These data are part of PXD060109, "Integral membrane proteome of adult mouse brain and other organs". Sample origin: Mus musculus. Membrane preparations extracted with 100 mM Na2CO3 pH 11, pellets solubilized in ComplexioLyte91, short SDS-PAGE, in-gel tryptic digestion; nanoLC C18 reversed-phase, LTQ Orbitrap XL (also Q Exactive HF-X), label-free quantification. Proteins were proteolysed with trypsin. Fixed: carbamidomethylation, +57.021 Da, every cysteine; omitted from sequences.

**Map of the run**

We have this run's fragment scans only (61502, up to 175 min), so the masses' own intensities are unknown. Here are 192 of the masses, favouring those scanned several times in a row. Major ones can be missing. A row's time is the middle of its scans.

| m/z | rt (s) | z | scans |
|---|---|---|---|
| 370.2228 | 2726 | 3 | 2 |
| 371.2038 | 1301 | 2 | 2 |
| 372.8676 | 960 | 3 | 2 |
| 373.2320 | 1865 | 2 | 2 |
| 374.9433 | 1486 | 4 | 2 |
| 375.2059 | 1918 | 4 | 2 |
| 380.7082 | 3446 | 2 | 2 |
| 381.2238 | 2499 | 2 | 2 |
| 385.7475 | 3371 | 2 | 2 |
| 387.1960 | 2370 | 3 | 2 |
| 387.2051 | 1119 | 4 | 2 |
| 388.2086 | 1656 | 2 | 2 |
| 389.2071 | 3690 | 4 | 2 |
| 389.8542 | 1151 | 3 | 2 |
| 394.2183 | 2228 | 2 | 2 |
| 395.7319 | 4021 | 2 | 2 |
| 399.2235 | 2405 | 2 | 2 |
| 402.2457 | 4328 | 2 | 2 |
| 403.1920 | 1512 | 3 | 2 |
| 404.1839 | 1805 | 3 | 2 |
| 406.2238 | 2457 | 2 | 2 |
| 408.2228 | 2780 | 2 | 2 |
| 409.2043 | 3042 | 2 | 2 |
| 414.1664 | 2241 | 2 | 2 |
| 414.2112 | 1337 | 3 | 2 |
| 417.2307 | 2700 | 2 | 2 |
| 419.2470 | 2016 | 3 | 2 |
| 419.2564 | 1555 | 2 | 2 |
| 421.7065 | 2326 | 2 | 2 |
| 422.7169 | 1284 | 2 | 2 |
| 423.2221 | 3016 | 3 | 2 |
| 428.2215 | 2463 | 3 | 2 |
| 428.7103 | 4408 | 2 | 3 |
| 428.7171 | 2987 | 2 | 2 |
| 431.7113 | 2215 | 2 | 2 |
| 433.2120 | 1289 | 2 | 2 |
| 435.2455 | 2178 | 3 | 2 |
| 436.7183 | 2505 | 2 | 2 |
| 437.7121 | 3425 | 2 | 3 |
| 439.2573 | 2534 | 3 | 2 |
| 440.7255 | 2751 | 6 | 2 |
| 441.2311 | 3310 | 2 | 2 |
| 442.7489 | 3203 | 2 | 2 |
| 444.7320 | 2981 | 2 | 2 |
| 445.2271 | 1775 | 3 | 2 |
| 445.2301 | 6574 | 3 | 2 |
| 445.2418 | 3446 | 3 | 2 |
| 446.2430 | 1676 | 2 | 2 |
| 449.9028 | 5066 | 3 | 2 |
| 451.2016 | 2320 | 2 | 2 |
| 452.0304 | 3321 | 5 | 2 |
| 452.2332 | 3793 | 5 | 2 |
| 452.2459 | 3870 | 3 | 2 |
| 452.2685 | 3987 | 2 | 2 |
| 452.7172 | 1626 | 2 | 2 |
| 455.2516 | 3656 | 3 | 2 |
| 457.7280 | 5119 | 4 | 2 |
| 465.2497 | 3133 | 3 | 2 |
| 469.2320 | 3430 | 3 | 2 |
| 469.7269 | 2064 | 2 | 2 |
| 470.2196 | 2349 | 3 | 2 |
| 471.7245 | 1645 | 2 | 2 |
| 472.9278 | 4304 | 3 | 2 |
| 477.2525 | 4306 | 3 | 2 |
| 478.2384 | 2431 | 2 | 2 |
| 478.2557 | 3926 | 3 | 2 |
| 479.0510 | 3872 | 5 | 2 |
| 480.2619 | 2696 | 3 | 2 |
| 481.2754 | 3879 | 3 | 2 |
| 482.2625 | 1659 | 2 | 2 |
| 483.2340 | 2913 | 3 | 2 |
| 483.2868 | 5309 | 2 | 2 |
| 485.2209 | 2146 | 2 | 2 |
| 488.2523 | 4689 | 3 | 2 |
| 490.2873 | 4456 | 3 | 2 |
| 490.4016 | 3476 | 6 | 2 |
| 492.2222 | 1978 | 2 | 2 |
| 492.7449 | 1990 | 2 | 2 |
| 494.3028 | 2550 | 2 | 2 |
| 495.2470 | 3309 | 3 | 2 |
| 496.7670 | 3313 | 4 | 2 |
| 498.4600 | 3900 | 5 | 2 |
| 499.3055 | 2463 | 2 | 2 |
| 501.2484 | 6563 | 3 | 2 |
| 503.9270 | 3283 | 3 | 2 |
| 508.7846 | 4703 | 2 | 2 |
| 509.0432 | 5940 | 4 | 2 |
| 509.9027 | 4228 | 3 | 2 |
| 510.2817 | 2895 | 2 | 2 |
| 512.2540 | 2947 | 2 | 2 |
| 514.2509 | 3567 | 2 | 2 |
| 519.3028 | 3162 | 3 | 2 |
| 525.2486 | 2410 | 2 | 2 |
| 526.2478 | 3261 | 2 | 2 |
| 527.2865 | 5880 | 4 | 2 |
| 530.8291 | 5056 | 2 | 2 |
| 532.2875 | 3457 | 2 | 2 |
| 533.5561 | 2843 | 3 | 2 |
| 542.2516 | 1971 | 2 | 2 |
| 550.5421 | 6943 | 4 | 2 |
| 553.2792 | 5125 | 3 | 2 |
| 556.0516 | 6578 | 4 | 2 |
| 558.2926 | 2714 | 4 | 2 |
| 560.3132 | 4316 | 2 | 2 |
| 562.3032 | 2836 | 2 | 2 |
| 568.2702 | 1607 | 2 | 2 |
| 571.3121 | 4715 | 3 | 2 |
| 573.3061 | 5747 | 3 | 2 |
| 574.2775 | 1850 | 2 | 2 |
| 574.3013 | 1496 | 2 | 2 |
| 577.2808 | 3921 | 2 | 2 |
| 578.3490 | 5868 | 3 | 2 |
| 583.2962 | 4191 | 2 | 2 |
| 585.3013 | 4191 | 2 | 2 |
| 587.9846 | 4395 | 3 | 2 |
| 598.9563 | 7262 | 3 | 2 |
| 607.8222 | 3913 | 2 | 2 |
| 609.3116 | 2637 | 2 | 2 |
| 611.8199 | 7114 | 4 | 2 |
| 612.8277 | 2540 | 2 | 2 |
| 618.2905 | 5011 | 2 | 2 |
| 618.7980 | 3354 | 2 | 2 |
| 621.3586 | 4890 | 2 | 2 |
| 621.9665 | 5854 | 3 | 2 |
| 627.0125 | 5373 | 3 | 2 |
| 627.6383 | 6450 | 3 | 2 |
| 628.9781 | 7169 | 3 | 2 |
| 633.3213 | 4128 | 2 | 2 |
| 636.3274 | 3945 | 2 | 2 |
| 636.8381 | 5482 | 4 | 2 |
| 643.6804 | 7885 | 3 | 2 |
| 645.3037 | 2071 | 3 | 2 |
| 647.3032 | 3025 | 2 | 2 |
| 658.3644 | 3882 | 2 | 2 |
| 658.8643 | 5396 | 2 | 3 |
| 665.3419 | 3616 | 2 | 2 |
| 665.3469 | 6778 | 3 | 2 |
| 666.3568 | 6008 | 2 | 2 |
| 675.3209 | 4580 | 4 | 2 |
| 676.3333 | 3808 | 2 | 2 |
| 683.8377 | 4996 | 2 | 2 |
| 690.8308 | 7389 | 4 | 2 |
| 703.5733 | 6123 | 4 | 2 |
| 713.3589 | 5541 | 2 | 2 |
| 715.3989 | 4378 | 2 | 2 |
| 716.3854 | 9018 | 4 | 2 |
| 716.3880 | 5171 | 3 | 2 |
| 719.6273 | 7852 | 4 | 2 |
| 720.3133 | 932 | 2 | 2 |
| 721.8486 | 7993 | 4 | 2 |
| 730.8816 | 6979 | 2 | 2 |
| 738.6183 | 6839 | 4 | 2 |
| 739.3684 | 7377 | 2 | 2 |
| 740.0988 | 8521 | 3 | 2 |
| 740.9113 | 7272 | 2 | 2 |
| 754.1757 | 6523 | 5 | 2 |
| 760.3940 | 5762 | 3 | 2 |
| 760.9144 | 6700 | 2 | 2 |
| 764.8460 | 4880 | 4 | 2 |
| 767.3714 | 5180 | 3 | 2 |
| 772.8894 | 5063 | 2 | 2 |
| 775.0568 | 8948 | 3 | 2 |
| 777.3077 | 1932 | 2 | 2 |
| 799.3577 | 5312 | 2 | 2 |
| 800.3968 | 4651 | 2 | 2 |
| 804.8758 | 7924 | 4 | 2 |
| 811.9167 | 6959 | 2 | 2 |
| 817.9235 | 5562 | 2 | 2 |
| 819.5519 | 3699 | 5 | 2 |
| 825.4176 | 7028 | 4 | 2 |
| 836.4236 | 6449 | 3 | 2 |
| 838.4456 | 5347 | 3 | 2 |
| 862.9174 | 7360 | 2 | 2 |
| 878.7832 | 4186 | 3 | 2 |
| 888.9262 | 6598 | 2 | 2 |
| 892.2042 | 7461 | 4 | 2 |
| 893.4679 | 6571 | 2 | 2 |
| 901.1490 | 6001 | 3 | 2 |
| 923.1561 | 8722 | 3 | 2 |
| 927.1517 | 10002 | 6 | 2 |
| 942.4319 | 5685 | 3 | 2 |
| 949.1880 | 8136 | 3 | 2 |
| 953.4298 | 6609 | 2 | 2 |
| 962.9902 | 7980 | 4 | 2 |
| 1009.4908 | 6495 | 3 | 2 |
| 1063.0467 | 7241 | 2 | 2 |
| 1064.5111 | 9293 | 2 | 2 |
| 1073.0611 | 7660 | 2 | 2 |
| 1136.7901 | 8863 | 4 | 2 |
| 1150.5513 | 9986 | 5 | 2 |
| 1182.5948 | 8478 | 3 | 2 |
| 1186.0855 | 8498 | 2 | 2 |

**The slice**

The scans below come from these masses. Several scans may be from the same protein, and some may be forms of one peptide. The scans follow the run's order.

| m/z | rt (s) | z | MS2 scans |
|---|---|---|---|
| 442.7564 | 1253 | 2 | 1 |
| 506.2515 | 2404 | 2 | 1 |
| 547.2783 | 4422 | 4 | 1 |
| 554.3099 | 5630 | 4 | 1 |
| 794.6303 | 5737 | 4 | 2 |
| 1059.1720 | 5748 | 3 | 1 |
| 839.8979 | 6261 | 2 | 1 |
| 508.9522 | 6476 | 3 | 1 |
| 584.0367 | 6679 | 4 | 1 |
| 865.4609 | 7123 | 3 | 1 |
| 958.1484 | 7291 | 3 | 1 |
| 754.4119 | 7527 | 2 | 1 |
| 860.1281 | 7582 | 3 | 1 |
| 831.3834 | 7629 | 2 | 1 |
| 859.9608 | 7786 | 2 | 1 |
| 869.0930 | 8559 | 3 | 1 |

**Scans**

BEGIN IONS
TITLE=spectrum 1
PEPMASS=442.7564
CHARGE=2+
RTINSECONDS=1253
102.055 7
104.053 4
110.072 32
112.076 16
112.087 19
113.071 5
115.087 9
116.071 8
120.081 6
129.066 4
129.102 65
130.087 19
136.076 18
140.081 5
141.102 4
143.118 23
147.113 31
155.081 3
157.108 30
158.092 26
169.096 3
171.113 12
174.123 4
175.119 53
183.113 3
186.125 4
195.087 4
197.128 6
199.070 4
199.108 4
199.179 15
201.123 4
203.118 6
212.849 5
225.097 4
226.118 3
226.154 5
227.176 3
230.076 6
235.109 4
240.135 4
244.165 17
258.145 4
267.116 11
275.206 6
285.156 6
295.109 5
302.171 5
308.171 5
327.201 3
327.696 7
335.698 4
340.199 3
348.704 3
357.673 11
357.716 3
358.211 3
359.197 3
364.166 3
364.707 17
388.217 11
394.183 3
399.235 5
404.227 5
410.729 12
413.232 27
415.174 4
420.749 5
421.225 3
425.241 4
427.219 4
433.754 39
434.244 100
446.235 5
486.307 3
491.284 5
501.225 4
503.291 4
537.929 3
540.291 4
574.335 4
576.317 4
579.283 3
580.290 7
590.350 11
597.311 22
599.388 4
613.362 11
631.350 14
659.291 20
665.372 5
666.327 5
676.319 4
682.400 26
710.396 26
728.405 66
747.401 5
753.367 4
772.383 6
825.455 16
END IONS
Matches:
#1 RPGATGGLR, 99%
Annotated peaks: 112.09 imm. R-NH3 | 157.11 y1-H2O | 158.09 y1-NH3 | 175.12 y1 | 226.12 internal PGA | 364.71 y8²⁺ | 433.75 prec-H2O²⁺ | 434.24 prec-NH3²⁺ | 503.29 y5 | 540.29 b6 | 574.34 y6 | 580.29 b7-NH3 | 597.31 b7 | 631.35 y7 | 682.40 a8 | 710.40 b8 | 728.41 y8

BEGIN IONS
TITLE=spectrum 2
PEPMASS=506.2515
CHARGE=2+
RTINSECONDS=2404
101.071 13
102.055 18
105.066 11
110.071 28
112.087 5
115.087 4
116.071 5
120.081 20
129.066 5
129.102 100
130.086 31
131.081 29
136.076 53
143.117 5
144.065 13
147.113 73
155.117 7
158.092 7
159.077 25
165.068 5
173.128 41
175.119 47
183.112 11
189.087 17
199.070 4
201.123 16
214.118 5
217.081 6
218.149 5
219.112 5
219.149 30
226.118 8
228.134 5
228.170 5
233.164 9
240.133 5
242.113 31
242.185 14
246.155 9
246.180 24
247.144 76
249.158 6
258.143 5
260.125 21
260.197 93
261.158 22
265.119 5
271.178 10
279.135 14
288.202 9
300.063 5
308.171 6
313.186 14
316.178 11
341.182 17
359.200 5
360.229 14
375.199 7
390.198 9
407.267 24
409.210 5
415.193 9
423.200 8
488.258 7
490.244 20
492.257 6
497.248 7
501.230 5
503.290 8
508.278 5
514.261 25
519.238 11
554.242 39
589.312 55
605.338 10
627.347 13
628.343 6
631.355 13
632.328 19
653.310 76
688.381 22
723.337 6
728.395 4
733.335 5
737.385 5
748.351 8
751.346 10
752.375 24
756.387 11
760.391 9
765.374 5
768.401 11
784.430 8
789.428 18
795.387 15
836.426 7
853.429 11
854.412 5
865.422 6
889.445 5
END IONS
Matches:
#1 SATVVMM[Oxidation]TR, 90%
#2 SATVVM[Oxidation]MTR, 10%
These differ only in where the modification sits.
Annotated peaks under the best match: 112.09 imm. R-NH3 | 131.08 a2 | 158.09 y1-NH3 | 159.08 b2 | 175.12 y1 | 242.11 b3-H2O | 260.13 b3 | 341.18 b4-H2O | 423.20 y3 | 490.24 y4-CH4SO | 497.25 prec-H2O²⁺ | 554.24 y4 | 589.31 y5-CH4SO | 653.31 y5 | 688.38 y6-CH4SO | 752.38 y6 | 789.43 y7-CH4SO | 853.43 y7
Probable second peptide in the scan: DTYLENEK (2+, m/z 506.23): 147.11 y1 | 217.08 b2 | 390.20 y3 | 519.24 y4 | 632.33 y5 | 795.39 y6

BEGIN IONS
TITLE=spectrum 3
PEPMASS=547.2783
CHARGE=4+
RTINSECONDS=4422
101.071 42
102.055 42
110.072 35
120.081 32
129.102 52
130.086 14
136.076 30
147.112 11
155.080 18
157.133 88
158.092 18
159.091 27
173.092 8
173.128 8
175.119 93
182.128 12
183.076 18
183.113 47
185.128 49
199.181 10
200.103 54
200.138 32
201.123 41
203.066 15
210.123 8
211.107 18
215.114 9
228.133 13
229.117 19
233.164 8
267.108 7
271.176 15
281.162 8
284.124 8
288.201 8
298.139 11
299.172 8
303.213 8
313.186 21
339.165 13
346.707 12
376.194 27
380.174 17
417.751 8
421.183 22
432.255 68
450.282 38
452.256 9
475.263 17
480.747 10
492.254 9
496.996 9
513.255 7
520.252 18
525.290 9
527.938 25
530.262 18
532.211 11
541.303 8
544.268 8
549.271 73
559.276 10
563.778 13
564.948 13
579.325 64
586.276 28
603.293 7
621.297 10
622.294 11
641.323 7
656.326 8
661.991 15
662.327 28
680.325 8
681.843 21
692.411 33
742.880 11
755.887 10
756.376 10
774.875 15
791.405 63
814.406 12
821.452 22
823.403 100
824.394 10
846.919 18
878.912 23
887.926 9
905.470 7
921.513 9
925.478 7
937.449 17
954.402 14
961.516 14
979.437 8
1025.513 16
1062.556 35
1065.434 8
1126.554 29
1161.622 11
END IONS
Matches:
#1 LAQVEPGEHVTGM[Oxidation]ELEFKR, 99%
Annotated peaks: 101.07 imm. Q | 102.06 imm. E | 110.07 imm. H | 120.08 imm. F | 155.08 internal PG | 157.13 a2 | 158.09 y1-NH3 | 173.13 internal VT-CO | 175.12 y1 | 183.11 internal VT-H2O | 185.13 b2 | 200.10 internal AQ | 200.14 internal QV-CO | 201.12 internal VT | 211.11 internal VE-H2O | 228.13 internal QV | 229.12 internal VE | 267.11 internal EH | 281.16 y4-H2O²⁺ | 284.12 internal EPG | 299.17 internal AQV | 303.21 y2 | 313.19 b3 | 346.71 y5²⁺ | 376.19 y9³⁺ | 421.18 internal PGEH | 450.28 y3 | 513.26 y8²⁺ | 520.25 internal PGEHV | 541.30 b5 | 549.27 y14³⁺ | 563.78 y9²⁺ | 579.33 y4 | 621.30 internal PGEHVT | 681.84 y11²⁺ | 692.41 y5 | 742.88 y13-CH4SO²⁺ | 774.88 y13²⁺ | 791.41 y14-CH4SO²⁺ | 814.41 y14-H2O²⁺ | 821.45 y6 | 823.40 y14²⁺ | 878.91 y15-H2O²⁺ | 887.93 y15²⁺ | 937.45 y16²⁺ | 1025.51 y8 | 1062.56 y9-CH4SO | 1126.55 y9 | 1161.62 y10-CH4SO

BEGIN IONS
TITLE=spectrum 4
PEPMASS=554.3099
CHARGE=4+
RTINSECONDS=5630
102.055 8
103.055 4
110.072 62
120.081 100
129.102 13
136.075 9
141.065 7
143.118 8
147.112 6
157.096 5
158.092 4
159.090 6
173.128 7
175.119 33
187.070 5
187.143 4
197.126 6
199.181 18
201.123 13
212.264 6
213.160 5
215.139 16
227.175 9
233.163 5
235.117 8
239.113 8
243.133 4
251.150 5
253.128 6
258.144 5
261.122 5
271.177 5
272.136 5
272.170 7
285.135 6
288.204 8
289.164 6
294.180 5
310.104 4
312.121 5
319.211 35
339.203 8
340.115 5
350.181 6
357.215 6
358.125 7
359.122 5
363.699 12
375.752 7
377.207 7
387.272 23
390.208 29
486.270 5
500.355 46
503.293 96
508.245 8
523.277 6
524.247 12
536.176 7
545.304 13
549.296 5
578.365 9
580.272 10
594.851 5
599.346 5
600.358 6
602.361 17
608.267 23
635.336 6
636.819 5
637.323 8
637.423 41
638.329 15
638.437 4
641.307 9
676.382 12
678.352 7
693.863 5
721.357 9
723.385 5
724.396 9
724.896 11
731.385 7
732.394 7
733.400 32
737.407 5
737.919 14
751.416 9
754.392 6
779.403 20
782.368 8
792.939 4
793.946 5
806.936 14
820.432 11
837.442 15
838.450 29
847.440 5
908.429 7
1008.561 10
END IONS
Matches:
#1 LITHLKPHTFYNFVLTNR, 99%
Annotated peaks: 110.07 imm. H | 120.08 imm. F | 136.08 imm. Y | 158.09 y1-NH3 | 175.12 y1 | 187.14 internal IT-CO | 197.13 internal IT-H2O | 199.18 a2 | 213.16 internal VL | 215.14 internal IT | 227.18 b2 | 235.12 internal PH | 239.11 internal TH | 251.15 internal HL | 272.14 y2-NH3 | 289.16 y2 | 390.21 y3 | 486.27 y4-NH3 | 503.29 y4 | 524.25 internal YNFV | 578.37 b5 | 594.85 b10²⁺ | 602.36 y5 | 676.38 b11²⁺ | 724.40 b12-H2O²⁺ | 724.90 b12-NH3²⁺ | 733.40 b12²⁺ | 806.94 b13²⁺
Probable second peptide in the scan: LEFHNIETGIMTEK (3+, m/z 554.61): 147.11 y1 | 243.13 b2 | 508.25 y4 | 641.31 b5 | 678.35 y6 | 754.39 b6

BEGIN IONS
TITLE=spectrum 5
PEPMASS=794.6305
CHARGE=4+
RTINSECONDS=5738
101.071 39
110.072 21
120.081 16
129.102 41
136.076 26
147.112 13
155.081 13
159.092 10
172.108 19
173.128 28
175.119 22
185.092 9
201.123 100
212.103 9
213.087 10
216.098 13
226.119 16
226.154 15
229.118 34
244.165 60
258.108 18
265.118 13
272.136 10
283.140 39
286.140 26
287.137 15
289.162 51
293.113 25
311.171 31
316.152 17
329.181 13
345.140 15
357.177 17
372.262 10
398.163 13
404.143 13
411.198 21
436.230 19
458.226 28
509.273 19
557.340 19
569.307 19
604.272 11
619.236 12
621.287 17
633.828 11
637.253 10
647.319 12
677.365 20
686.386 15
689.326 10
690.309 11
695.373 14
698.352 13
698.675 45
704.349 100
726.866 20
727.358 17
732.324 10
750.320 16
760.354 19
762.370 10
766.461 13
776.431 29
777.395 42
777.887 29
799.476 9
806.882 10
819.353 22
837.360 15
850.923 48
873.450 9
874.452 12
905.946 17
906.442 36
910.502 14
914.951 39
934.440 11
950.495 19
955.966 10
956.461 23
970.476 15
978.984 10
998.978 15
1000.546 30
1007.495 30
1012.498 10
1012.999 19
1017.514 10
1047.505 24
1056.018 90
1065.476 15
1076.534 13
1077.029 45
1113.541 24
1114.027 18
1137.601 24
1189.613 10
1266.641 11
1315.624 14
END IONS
Matches:
#1 LSQEYESIDPGQQFTWEHSNLEANKPK, 99%
Annotated peaks: 101.07 imm. Q | 110.07 imm. H | 120.08 imm. F | 129.10 y1-H2O | 136.08 imm. Y | 147.11 y1 | 155.08 internal PG | 159.09 imm. W | 173.13 a2 | 185.09 internal DP-CO | 201.12 b2 | 213.09 internal DP | 216.10 internal SQ | 226.15 y2-H2O | 229.12 internal ID | 244.17 y2 | 258.11 internal QE | 265.12 internal EY-CO | 283.14 internal PGQ | 293.11 internal EY | 311.17 b3-H2O | 316.15 internal SID | 329.18 b3 | 345.14 internal SQE | 357.18 internal NLE | 372.26 y3 | 411.20 internal PGQQ | 458.23 b4 | 557.34 y5 | 569.31 y10²⁺ | 604.27 b5-NH3 | 621.29 b5 | 633.83 y11²⁺ | 686.39 y6 | 704.35 y18³⁺ | 726.87 y12²⁺ | 732.32 b6-H2O | 750.32 b6 | 777.40 y13²⁺ | 799.48 y7 | 819.35 b7-H2O | 837.36 b7 | 850.92 y14²⁺ | 905.95 y15-H2O²⁺ | 906.44 y15-NH3²⁺ | 914.95 y15²⁺ | 970.48 y16-NH3²⁺ | 978.98 y16²⁺ | 998.98 y17-NH3²⁺ | 1000.55 y9 | 1007.50 y17²⁺ | 1047.51 y18-NH3²⁺ | 1056.02 y18²⁺ | 1065.48 b9 | 1113.54 y19²⁺ | 1137.60 y10 | 1266.64 y11

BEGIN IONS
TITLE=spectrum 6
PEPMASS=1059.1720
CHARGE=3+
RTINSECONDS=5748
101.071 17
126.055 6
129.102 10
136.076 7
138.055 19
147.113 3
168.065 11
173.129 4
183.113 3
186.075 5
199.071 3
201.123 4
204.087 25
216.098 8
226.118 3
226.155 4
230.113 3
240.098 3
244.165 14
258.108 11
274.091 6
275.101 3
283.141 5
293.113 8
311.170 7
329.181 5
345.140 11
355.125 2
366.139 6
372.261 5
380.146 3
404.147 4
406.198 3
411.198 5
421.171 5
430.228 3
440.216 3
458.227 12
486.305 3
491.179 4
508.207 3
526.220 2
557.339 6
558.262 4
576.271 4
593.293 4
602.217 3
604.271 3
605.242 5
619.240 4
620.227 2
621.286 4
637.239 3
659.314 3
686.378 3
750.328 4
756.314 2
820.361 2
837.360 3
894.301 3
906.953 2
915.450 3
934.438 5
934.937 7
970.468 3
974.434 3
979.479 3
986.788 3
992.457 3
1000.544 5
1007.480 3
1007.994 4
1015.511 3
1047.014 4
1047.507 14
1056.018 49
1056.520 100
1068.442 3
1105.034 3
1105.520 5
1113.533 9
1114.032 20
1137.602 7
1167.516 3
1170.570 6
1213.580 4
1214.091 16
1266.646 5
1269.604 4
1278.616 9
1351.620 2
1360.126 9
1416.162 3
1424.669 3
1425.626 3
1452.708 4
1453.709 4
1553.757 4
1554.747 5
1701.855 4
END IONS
The same neutral mass as scan 5, at another charge and at about the same time. Shared peaks include that scan's y5, y6, y9, y10, y11, y17²⁺, y18²⁺ and y19²⁺.
Matches:
#1 LSQEYESIDPGQQFTWEHSNLEANKPK, 99%
Annotated peaks: 101.07 imm. Q | 129.10 y1-H2O | 136.08 imm. Y | 147.11 y1 | 173.13 a2 | 183.11 b2-H2O | 201.12 b2 | 226.16 y2-H2O | 244.17 y2 | 283.14 internal PGQ | 311.17 b3-H2O | 329.18 b3 | 345.14 internal SQE | 372.26 y3 | 380.15 internal YES | 411.20 internal PGQQ | 421.17 internal QEY | 430.23 a4 | 440.22 b4-H2O | 458.23 b4 | 486.31 y4 | 557.34 y5 | 558.26 internal PGQQF | 593.29 a5 | 621.29 b5 | 659.31 internal PGQQFT | 686.38 y6 | 750.33 b6 | 837.36 b7 | 970.47 y16-NH3²⁺ | 992.46 y25³⁺ | 1000.54 y9 | 1007.48 y17²⁺ | 1047.01 y18-H2O²⁺ | 1047.51 y18-NH3²⁺ | 1056.02 y18²⁺ | 1056.52 y18²⁺+i | 1105.03 y19-NH3²⁺ | 1113.53 y19²⁺ | 1114.03 y19²⁺+i | 1137.60 y10 | 1213.58 y21²⁺ | 1266.65 y11 | 1269.60 y22-NH3²⁺ | 1452.71 y12 | 1453.71 y12+i | 1553.76 y13

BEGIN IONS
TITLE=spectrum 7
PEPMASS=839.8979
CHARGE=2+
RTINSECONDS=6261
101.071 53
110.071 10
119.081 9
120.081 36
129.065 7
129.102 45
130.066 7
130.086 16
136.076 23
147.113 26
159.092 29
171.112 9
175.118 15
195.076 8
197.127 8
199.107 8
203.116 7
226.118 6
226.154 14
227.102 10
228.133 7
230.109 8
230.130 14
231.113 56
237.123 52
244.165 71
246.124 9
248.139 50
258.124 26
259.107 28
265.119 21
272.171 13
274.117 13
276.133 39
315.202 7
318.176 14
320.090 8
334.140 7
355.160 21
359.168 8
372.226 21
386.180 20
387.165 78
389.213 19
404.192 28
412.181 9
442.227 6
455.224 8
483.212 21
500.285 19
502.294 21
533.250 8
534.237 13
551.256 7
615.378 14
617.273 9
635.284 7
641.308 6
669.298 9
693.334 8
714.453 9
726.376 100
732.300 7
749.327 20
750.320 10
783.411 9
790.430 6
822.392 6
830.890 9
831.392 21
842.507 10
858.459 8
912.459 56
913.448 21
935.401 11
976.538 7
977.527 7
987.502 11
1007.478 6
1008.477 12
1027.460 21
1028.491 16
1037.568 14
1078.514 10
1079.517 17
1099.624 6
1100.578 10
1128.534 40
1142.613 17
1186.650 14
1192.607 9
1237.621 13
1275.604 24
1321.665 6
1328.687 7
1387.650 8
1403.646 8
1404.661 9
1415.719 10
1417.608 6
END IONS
Matches:
#1 QFQFTDWPEQGAPK, 99%
Annotated peaks: 101.07 a1 | 120.08 imm. F | 129.07 internal GA | 129.10 y1-H2O | 130.09 y1-NH3 | 147.11 y1 | 159.09 imm. W | 199.11 internal PE-CO | 226.12 internal GAP | 226.15 y2-H2O | 227.10 internal PE | 244.17 y2 | 248.14 a2 | 258.12 b2-H2O | 259.11 b2-NH3 | 276.13 b2 | 315.20 y3 | 355.16 internal PEQ | 372.23 y4 | 386.18 b3-H2O | 387.17 b3-NH3 | 404.19 b3 | 412.18 internal PEQG | 500.29 y5 | 533.25 b4-H2O | 534.24 b4-NH3 | 551.26 b4 | 635.28 b5-NH3 | 693.33 y12-H2O²⁺ | 726.38 y7 | 749.33 b6-H2O | 750.32 b6-NH3 | 830.89 prec-H2O²⁺ | 831.39 prec-NH3²⁺ | 912.46 y8 | 935.40 b7-H2O | 1128.53 y10 | 1275.60 y11 | 1403.65 y12 | 1404.66 y12+i | 1417.61 b12-H2O

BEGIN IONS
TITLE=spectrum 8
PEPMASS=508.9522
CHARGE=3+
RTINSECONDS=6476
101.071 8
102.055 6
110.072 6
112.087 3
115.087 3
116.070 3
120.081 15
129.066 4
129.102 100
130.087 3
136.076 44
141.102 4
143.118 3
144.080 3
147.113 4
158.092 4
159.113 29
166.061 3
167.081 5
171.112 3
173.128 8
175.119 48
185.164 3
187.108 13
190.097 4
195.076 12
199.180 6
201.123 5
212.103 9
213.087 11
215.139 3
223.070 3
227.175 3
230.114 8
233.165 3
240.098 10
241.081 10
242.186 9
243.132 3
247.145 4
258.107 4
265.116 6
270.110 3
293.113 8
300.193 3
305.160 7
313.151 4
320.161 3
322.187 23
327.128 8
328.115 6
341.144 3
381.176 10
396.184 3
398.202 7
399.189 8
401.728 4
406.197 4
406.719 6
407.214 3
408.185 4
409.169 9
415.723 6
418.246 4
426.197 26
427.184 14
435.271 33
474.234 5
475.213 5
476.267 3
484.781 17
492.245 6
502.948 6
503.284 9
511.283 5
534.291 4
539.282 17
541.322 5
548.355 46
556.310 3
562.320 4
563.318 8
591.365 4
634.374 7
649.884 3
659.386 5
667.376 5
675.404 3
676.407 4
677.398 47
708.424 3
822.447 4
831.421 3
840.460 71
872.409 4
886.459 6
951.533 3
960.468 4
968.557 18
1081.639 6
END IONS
Matches:
#1 QESVIKYELLFR, 99%
Annotated peaks: 101.07 a1 | 102.06 imm. E | 112.09 imm. R-NH3 | 120.08 imm. F | 136.08 imm. Y | 158.09 y1-NH3 | 159.11 internal SV-CO | 175.12 y1 | 187.11 internal SV | 199.18 internal LL-CO | 215.14 internal EL-CO | 227.18 internal LL | 230.11 a2 | 240.10 b2-H2O | 241.08 b2-NH3 | 242.19 internal IK | 243.13 internal EL | 258.11 b2 | 265.12 internal YE-CO | 293.11 internal YE | 300.19 internal SVI | 305.16 y2-NH3 | 322.19 y2 | 327.13 b3-H2O | 328.12 b3-NH3 | 406.20 internal YEL | 415.72 b7-H2O²⁺ | 418.25 y3-NH3 | 426.20 b4-H2O | 427.18 b4-NH3 | 435.27 y3 | 476.27 y7-NH3²⁺ | 484.78 y7²⁺ | 502.95 prec-H2O³⁺ | 503.28 internal ELLF | 534.29 internal IKYE | 539.28 b5-H2O | 541.32 y8²⁺ | 548.36 y4 | 634.37 y10²⁺ | 659.39 y5-H2O | 667.38 b6-H2O | 677.40 y5 | 822.45 y6-H2O | 831.42 b7-NH3 | 840.46 y6 | 951.53 y7-NH3 | 960.47 b8-NH3 | 968.56 y7 | 1081.64 y8

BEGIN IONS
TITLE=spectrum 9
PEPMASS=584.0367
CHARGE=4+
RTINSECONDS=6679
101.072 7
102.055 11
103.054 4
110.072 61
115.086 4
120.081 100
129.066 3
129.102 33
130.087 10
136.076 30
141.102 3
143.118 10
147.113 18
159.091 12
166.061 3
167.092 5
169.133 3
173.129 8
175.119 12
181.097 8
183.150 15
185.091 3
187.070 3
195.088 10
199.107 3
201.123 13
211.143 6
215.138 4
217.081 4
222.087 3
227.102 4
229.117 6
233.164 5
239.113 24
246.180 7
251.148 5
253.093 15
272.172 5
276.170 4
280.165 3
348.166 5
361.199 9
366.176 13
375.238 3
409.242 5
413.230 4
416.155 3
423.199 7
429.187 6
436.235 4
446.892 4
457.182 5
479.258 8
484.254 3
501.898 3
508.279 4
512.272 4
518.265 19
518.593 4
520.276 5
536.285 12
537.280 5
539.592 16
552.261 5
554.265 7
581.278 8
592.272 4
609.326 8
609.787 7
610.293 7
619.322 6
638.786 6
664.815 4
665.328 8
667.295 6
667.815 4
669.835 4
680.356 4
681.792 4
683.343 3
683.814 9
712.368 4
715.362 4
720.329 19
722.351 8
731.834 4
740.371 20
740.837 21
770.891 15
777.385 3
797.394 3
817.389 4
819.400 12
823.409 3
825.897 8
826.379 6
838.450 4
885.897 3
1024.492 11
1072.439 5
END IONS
Matches:
#1 THPSIFGIFDGHGGETAAEYVK, 99%
Annotated peaks: 102.06 imm. E | 110.07 imm. H | 120.08 imm. F | 129.10 y1-H2O | 130.09 y1-NH3 | 136.08 imm. Y | 147.11 y1 | 167.09 internal GH-CO | 173.13 internal SI-CO | 185.09 internal PS | 187.07 internal GE | 195.09 internal GH | 201.12 internal SI | 239.11 b2 | 246.18 y2 | 409.24 y3 | 423.20 b4 | 457.18 internal FDGH | 518.27 b5-H2O | 520.28 y4-H2O | 536.29 b5 | 581.28 y11²⁺ | 609.33 y5 | 609.79 y12²⁺ | 610.29 y12²⁺+i | 665.33 b6-H2O | 667.30 y13²⁺ | 680.36 y6 | 683.34 b6 | 722.35 b7-H2O | 731.83 y14-H2O²⁺ | 740.37 b7 | 740.84 y14²⁺ | 797.39 y15²⁺ | 817.39 y16-NH3²⁺ | 825.90 y16²⁺ | 1024.49 y10

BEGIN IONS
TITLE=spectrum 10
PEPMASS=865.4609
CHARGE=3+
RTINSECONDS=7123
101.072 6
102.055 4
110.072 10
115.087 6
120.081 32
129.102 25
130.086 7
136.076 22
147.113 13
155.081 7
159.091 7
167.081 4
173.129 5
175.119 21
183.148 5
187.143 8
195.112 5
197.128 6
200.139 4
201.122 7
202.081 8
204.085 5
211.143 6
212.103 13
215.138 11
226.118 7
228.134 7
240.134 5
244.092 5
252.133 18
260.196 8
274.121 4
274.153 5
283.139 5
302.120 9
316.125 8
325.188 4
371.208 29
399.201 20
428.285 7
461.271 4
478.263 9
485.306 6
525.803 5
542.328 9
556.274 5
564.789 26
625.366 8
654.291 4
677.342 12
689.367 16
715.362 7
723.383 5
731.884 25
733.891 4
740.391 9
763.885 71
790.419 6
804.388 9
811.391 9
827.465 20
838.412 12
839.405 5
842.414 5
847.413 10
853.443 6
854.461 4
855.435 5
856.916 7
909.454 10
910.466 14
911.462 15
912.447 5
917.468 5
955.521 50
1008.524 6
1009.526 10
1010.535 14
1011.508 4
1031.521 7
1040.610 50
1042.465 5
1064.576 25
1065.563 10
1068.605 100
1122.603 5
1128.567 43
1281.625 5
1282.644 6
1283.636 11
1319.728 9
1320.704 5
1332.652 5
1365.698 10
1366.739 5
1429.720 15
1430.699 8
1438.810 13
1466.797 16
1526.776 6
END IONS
Matches:
#1 LTVLREDQLPPGFPNIDM[Oxidation]GPQLK, 99%
Annotated peaks: 101.07 imm. Q | 102.06 imm. E | 120.08 imm. F | 129.10 y1-H2O | 130.09 y1-NH3 | 147.11 y1 | 155.08 internal PG | 173.13 internal TV-CO | 183.15 internal LP-CO | 187.14 a2 | 195.11 internal PP | 197.13 b2-H2O | 200.14 internal NI-CO | 201.12 internal TV | 211.14 internal LP | 212.10 internal PN | 215.14 b2 | 226.12 internal PQ | 228.13 internal NI | 244.09 internal DQ | 252.13 internal PPG | 260.20 y2 | 283.14 internal GPQ | 325.19 internal PNI | 399.20 internal PPGF | 478.26 b8²⁺ | 485.31 y4 | 525.80 b9-H2O²⁺ | 542.33 y5 | 556.27 y10-NH3²⁺ | 564.79 y10²⁺ | 625.37 y6-CH4SO | 689.37 y6 | 715.36 y13²⁺ | 731.88 y14-CH4SO²⁺ | 733.89 b13²⁺ | 740.39 y7-CH4SO | 763.89 y14²⁺ | 804.39 y7 | 827.47 b7 | 917.47 y8 | 955.52 b8 | 1031.52 y9 | 1040.61 a9 | 1064.58 y10-CH4SO | 1068.61 b9 | 1128.57 y10 | 1319.73 b12 | 1332.65 y12 | 1429.72 y13 | 1438.81 a13 | 1466.80 b13 | 1526.78 y14

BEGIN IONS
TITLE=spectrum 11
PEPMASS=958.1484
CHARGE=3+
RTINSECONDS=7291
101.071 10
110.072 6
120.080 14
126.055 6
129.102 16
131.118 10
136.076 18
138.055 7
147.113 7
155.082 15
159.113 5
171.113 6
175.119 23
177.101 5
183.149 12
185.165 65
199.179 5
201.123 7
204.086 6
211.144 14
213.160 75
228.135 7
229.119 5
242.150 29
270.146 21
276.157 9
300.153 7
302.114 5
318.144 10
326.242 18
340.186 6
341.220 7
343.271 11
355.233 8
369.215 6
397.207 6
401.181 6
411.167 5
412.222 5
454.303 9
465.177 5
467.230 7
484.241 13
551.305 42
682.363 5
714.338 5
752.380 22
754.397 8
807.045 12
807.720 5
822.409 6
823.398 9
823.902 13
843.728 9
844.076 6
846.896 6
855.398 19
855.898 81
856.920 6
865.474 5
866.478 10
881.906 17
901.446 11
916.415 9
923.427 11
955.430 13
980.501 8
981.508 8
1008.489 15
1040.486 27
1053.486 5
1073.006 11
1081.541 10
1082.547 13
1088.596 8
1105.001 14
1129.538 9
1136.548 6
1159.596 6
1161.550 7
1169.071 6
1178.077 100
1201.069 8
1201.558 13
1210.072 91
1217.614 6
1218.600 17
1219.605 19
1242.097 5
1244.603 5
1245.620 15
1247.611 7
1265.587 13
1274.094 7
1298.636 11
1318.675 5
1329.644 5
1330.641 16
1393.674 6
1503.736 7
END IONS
Matches:
#1 VILQPLEGIM[Oxidation]GSDYINANYVDGYRR, 90%
Annotated peaks: 101.07 imm. Q | 136.08 imm. Y | 175.12 y1 | 185.17 a2 | 213.16 b2 | 276.16 y4²⁺ | 300.15 internal LEG | 326.24 b3 | 340.19 internal PLE | 355.23 internal ILQ | 397.21 internal PLEG | 454.30 b4 | 551.31 y4 | 752.38 y12²⁺ | 881.91 y15²⁺ | 923.43 y16-CH4SO²⁺ | 955.43 y16²⁺ | 1008.49 y18-CH4SO²⁺ | 1040.49 y18²⁺ | 1073.01 y19-CH4SO²⁺ | 1105.00 y19²⁺ | 1161.55 y20²⁺ | 1178.08 y21-CH4SO²⁺ | 1201.07 y21-H2O²⁺ | 1201.56 y21-NH3²⁺ | 1210.07 y21²⁺ | 1242.10 y22-CH4SO²⁺ | 1265.59 y22-NH3²⁺ | 1274.09 y22²⁺ | 1298.64 y23-CH4SO²⁺ | 1330.64 y23²⁺ | 1503.74 y12

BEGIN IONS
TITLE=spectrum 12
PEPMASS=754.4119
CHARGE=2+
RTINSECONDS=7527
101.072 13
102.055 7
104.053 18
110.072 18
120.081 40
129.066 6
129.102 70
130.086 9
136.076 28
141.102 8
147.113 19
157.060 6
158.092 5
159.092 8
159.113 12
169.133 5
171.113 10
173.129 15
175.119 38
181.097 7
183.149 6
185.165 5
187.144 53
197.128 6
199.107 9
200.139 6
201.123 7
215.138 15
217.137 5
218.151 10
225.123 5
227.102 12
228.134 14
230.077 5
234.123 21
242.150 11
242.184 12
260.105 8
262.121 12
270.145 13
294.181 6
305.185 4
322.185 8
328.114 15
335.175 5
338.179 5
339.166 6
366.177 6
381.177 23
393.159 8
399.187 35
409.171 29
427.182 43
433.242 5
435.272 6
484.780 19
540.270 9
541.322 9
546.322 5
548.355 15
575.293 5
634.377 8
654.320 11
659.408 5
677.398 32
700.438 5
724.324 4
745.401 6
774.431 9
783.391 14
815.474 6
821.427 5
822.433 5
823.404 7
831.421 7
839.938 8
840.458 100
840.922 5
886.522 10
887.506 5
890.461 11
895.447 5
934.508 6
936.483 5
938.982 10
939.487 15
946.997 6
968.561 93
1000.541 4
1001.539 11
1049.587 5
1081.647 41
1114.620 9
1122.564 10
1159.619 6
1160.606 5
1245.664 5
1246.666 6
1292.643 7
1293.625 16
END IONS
Relative to scan 8, the neutral mass is about 17.03 Da lighter. Shared peaks include scan 8's y4, y5, y6, y7, y7²⁺, y8, y8²⁺ and y10²⁺.
Matches:
#1 [Gln->pyro-Glu]-QESVIKYELLFR, 99%
Annotated peaks: 101.07 imm. Q | 102.06 imm. E | 120.08 imm. F | 136.08 imm. Y | 158.09 y1-NH3 | 175.12 y1 | 242.18 internal IK | 322.19 y2 | 328.11 b3 | 399.19 a4 | 409.17 b4-H2O | 427.18 b4 | 435.27 y3 | 484.78 y7²⁺ | 540.27 b5 | 541.32 y8²⁺ | 548.36 y4 | 634.38 y10²⁺ | 677.40 y5 | 745.40 prec-H2O²⁺ | 831.42 b7 | 840.46 y6 | 968.56 y7 | 1081.65 y8

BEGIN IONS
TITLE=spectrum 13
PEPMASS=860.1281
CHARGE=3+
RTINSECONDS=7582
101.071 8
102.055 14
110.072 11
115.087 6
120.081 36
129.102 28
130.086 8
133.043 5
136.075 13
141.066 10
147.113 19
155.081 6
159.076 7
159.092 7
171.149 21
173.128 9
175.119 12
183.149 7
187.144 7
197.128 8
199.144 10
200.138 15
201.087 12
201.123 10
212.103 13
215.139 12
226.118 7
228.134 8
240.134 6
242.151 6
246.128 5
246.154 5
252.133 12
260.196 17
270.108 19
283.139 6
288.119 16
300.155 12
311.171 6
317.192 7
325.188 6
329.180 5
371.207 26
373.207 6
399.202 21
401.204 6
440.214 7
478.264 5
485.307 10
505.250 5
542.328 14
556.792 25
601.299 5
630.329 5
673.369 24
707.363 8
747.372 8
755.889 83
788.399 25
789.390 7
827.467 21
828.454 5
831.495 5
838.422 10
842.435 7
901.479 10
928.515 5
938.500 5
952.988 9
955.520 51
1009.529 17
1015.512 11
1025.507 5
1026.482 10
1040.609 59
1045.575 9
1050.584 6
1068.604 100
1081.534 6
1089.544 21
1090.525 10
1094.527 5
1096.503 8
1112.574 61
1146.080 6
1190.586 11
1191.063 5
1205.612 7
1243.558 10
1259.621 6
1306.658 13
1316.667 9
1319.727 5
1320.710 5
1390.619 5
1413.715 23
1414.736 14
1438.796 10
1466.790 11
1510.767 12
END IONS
Compared with scan 10, this peptide measures about 16.00 Da lighter. Recurring here: scan 10's b8²⁺, b9, b12, b13, y1, y2, y4 and y5. Moved by the same mass, divided by the ion's charge: that scan's y6 to 673.37, y7 to 788.40, y8 to 901.48, y10 to 1112.57, y10²⁺ to 556.79.
Matches:
#1 LTVLREDQLPPGFPNIDMGPQLK, 99%
Annotated peaks: 101.07 imm. Q | 102.06 imm. E | 120.08 imm. F | 129.10 y1-H2O | 130.09 y1-NH3 | 147.11 y1 | 155.08 internal PG | 173.13 internal TV-CO | 187.14 a2 | 197.13 b2-H2O | 200.14 internal NI-CO | 201.12 internal TV | 212.10 internal PN | 215.14 b2 | 226.12 internal PQ | 228.13 internal NI | 242.15 internal QL | 252.13 internal PPG | 260.20 y2 | 283.14 internal GPQ | 325.19 internal PNI | 399.20 internal PPGF | 440.21 internal PNID | 478.26 b8²⁺ | 485.31 y4 | 542.33 y5 | 556.79 y10²⁺ | 630.33 y11²⁺ | 673.37 y6 | 707.36 y13²⁺ | 747.37 y14-NH3²⁺ | 755.89 y14²⁺ | 788.40 y7 | 827.47 b7 | 901.48 y8 | 938.50 b8-NH3 | 955.52 b8 | 1040.61 a9 | 1050.58 b9-H2O | 1068.60 b9 | 1112.57 y10 | 1316.67 y12 | 1319.73 b12 | 1413.72 y13 | 1438.80 a13 | 1466.79 b13 | 1510.77 y14

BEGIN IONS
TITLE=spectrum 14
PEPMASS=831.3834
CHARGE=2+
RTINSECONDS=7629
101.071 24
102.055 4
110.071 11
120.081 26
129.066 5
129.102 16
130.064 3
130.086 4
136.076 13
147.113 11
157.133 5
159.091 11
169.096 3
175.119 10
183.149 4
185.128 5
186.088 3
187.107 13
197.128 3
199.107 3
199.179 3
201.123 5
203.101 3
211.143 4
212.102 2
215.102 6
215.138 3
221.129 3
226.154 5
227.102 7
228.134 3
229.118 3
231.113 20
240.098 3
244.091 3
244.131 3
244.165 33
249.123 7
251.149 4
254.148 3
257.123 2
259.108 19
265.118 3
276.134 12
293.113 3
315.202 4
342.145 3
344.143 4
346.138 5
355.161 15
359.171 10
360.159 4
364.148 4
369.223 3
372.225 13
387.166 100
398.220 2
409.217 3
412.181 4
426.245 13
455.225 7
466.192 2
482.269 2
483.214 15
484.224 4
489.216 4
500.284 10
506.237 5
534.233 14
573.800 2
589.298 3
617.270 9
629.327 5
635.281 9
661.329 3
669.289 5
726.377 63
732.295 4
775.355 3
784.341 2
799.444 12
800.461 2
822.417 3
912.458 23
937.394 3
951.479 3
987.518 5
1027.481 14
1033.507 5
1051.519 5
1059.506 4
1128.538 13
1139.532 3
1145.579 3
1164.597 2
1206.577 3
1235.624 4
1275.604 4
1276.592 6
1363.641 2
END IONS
Relative to scan 7, this peptide measures about 17.03 Da lighter. Recurring here: that scan's y2, y3, y4, y5, y7, y8, y10 and y11. Moved by the same mass: scan 7's b2 to 259.11, b3 to 387.17, b4 to 534.23.
Matches:
#1 [Gln->pyro-Glu]-QFQFTDWPEQGAPK, 99%
Annotated peaks: 101.07 imm. Q | 102.06 imm. E | 120.08 imm. F | 129.07 internal GA | 129.10 y1-H2O | 130.09 y1-NH3 | 147.11 y1 | 159.09 imm. W | 169.10 internal AP | 186.09 internal QG | 199.11 internal PE-CO | 221.13 internal FT-CO | 226.15 y2-H2O | 227.10 internal PE | 231.11 a2 | 244.17 y2 | 249.12 internal FT | 257.12 internal QGA | 259.11 b2 | 276.13 internal FQ | 315.20 y3 | 346.14 internal FTD-H2O | 355.16 internal PEQ | 359.17 a3 | 364.15 internal FTD | 372.23 y4 | 387.17 b3 | 412.18 internal PEQG | 500.28 y5 | 506.24 a4 | 534.23 b4 | 617.27 b5-H2O | 629.33 y6 | 635.28 b5 | 726.38 y7 | 732.30 b6-H2O | 912.46 y8 | 1027.48 y9 | 1128.54 y10 | 1275.60 y11

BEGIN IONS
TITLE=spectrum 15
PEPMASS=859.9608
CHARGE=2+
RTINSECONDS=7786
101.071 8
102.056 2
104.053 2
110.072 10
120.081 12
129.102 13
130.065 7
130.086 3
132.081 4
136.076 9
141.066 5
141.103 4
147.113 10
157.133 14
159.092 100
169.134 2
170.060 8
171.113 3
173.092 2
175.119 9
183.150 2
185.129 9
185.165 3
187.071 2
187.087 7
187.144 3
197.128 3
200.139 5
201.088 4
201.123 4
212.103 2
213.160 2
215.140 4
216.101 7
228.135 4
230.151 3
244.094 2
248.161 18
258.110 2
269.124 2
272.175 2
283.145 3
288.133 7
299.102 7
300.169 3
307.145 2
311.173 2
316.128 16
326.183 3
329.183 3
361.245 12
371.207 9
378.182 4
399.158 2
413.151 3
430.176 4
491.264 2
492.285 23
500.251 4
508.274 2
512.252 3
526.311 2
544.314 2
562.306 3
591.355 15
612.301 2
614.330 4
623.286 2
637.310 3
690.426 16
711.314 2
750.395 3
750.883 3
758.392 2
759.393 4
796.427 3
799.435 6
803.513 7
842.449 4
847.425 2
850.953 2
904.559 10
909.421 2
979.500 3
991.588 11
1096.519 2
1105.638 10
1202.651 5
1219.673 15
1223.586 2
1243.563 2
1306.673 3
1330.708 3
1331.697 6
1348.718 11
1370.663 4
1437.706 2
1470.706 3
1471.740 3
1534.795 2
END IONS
Matches:
#1 ALWENNSTIVVMLTK, 99%
Annotated peaks: 102.06 imm. E | 104.05 imm. M | 129.10 y1-H2O | 130.09 y1-NH3 | 147.11 y1 | 157.13 a2 | 159.09 imm. W | 185.13 b2 | 185.17 internal IV-CO | 187.14 internal TI-CO | 197.13 internal TI-H2O | 213.16 internal IV | 215.14 internal TI | 230.15 y2-H2O | 244.09 internal EN | 248.16 y2 | 272.18 internal LW-CO | 288.13 internal WE-CO | 300.17 internal LW | 316.13 internal WE | 361.25 y3 | 371.21 b3 | 430.18 internal WEN | 492.29 y4 | 500.25 b4 | 544.31 y10-H2O²⁺ | 591.36 y5 | 690.43 y6 | 711.31 b6-NH3 | 759.39 y13-NH3²⁺ | 803.51 y7 | 850.95 prec-H2O²⁺ | 904.56 y8 | 991.59 y9 | 1105.64 y10 | 1202.65 y11-NH3 | 1219.67 y11 | 1330.71 y12-H2O | 1331.70 y12-NH3 | 1348.72 y12 | 1534.80 y13

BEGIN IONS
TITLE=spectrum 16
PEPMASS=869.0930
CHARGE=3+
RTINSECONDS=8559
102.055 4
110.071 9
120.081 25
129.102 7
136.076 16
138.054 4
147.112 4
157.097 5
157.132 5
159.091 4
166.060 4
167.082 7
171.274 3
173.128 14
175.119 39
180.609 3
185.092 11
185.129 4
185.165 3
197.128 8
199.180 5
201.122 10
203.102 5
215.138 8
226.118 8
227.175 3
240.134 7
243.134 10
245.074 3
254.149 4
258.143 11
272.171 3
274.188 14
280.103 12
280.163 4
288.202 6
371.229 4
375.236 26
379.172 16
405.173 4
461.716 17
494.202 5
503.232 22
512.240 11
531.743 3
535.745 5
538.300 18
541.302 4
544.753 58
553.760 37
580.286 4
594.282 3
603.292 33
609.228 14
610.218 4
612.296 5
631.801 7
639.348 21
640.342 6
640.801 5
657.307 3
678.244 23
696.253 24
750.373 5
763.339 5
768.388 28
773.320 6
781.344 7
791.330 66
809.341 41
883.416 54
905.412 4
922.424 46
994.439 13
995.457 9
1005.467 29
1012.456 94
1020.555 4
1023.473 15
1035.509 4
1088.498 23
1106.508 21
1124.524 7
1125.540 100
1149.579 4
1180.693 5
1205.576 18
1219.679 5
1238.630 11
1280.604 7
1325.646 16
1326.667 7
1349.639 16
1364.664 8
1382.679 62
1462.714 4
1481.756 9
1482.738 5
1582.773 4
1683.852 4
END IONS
Matches:
#1 [Formyl]-HNVDDSLLTTVGSLLEDETYTVR, 65%
Annotated peaks: 102.06 imm. E | 110.07 imm. H | 129.10 internal VG-CO | 136.08 imm. Y | 157.10 internal VG | 166.06 b1 | 173.13 internal SL-CO | 175.12 y1 | 185.09 internal TT-H2O | 197.13 internal LT-H2O | 199.18 internal LL-CO | 201.12 internal SL | 203.10 internal TT | 215.14 internal LT | 227.18 internal LL | 240.13 internal TVG-H2O | 243.13 internal LE | 245.07 internal ED | 258.14 internal TVG | 274.19 y2 | 280.10 b2 | 371.23 internal GSLL | 375.24 y3 | 379.17 b3 | 405.17 b7²⁺ | 461.72 b8²⁺ | 494.20 b4 | 503.23 b9-H2O²⁺ | 512.24 b9²⁺ | 538.30 y4 | 553.76 b10-H2O²⁺ | 603.29 b11-H2O²⁺ | 609.23 b5 | 612.30 b11²⁺ | 631.80 b12-H2O²⁺ | 639.35 y5 | 640.80 b12²⁺ | 678.24 b6-H2O | 696.25 b6 | 750.37 y6-H2O | 768.39 y6 | 781.34 a7 | 791.33 b7-H2O | 809.34 b7 | 883.42 y7 | 905.41 b8-NH3 | 922.42 b8 | 994.44 y8-H2O | 1005.47 b9-H2O | 1012.46 y8 | 1023.47 b9 | 1106.51 b10-H2O | 1124.52 b10 | 1125.54 y9 | 1205.58 b11-H2O | 1238.63 y10 | 1280.60 b12 | 1325.65 y11 | 1349.64 b13-H2O | 1364.66 y12-H2O | 1382.68 y12 | 1462.71 b14-H2O | 1481.76 y13 | 1582.77 y14 | 1683.85 y15

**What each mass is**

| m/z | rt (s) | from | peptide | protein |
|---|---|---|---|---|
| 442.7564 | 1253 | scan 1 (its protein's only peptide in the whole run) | RPGATGGLR | Tmem229a (rests on one peptide) |
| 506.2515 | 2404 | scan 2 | SATVVMM[Oxidation]TR (site uncertain) | Ptprs |
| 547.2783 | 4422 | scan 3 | LAQVEPGEHVTGM[Oxidation]ELEFKR | Ptprs |
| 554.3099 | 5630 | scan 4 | LITHLKPHTFYNFVLTNR | Ptprs |
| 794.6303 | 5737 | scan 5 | LSQEYESIDPGQQFTWEHSNLEANKPK | Ptprs |
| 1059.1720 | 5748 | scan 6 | LSQEYESIDPGQQFTWEHSNLEANKPK | Ptprs |
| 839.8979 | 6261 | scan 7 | QFQFTDWPEQGAPK | Ptprs |
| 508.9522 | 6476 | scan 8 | QESVIKYELLFR | Ptprs |
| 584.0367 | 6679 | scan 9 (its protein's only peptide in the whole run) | THPSIFGIFDGHGGETAAEYVK | Ppm1l (rests on one peptide) |
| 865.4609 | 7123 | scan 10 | LTVLREDQLPPGFPNIDM[Oxidation]GPQLK | Ptprs |
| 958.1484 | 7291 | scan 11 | VILQPLEGIM[Oxidation]GSDYINANYVDGYRR | Ptprs |
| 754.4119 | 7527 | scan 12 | [Gln->pyro-Glu]-QESVIKYELLFR | Ptprs |
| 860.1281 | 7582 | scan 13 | LTVLREDQLPPGFPNIDMGPQLK | Ptprs |
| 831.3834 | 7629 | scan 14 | [Gln->pyro-Glu]-QFQFTDWPEQGAPK | Ptprs |
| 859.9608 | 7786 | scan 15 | ALWENNSTIVVMLTK | Ptprs |
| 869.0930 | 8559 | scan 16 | [Formyl]-HNVDDSLLTTVGSLLEDETYTVR (uncertain) | Ptprs, if the peptide is right |

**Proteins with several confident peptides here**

- Scans 2, 3, 4, 5, 6, 7, 8, 10, 11, 12, 13, 14 and 15: 9 peptides of Receptor-type tyrosine-protein phosphatase S (Ptprs, B0V2N1). These scans cover residues 122-144, 537-548, 1060-1077, 1352-1378, 1392-1416, 1443-1451, 1627-1645, 1726-1740 and 1797-1810 of its 1907 residues. Scan 16 may belong here too.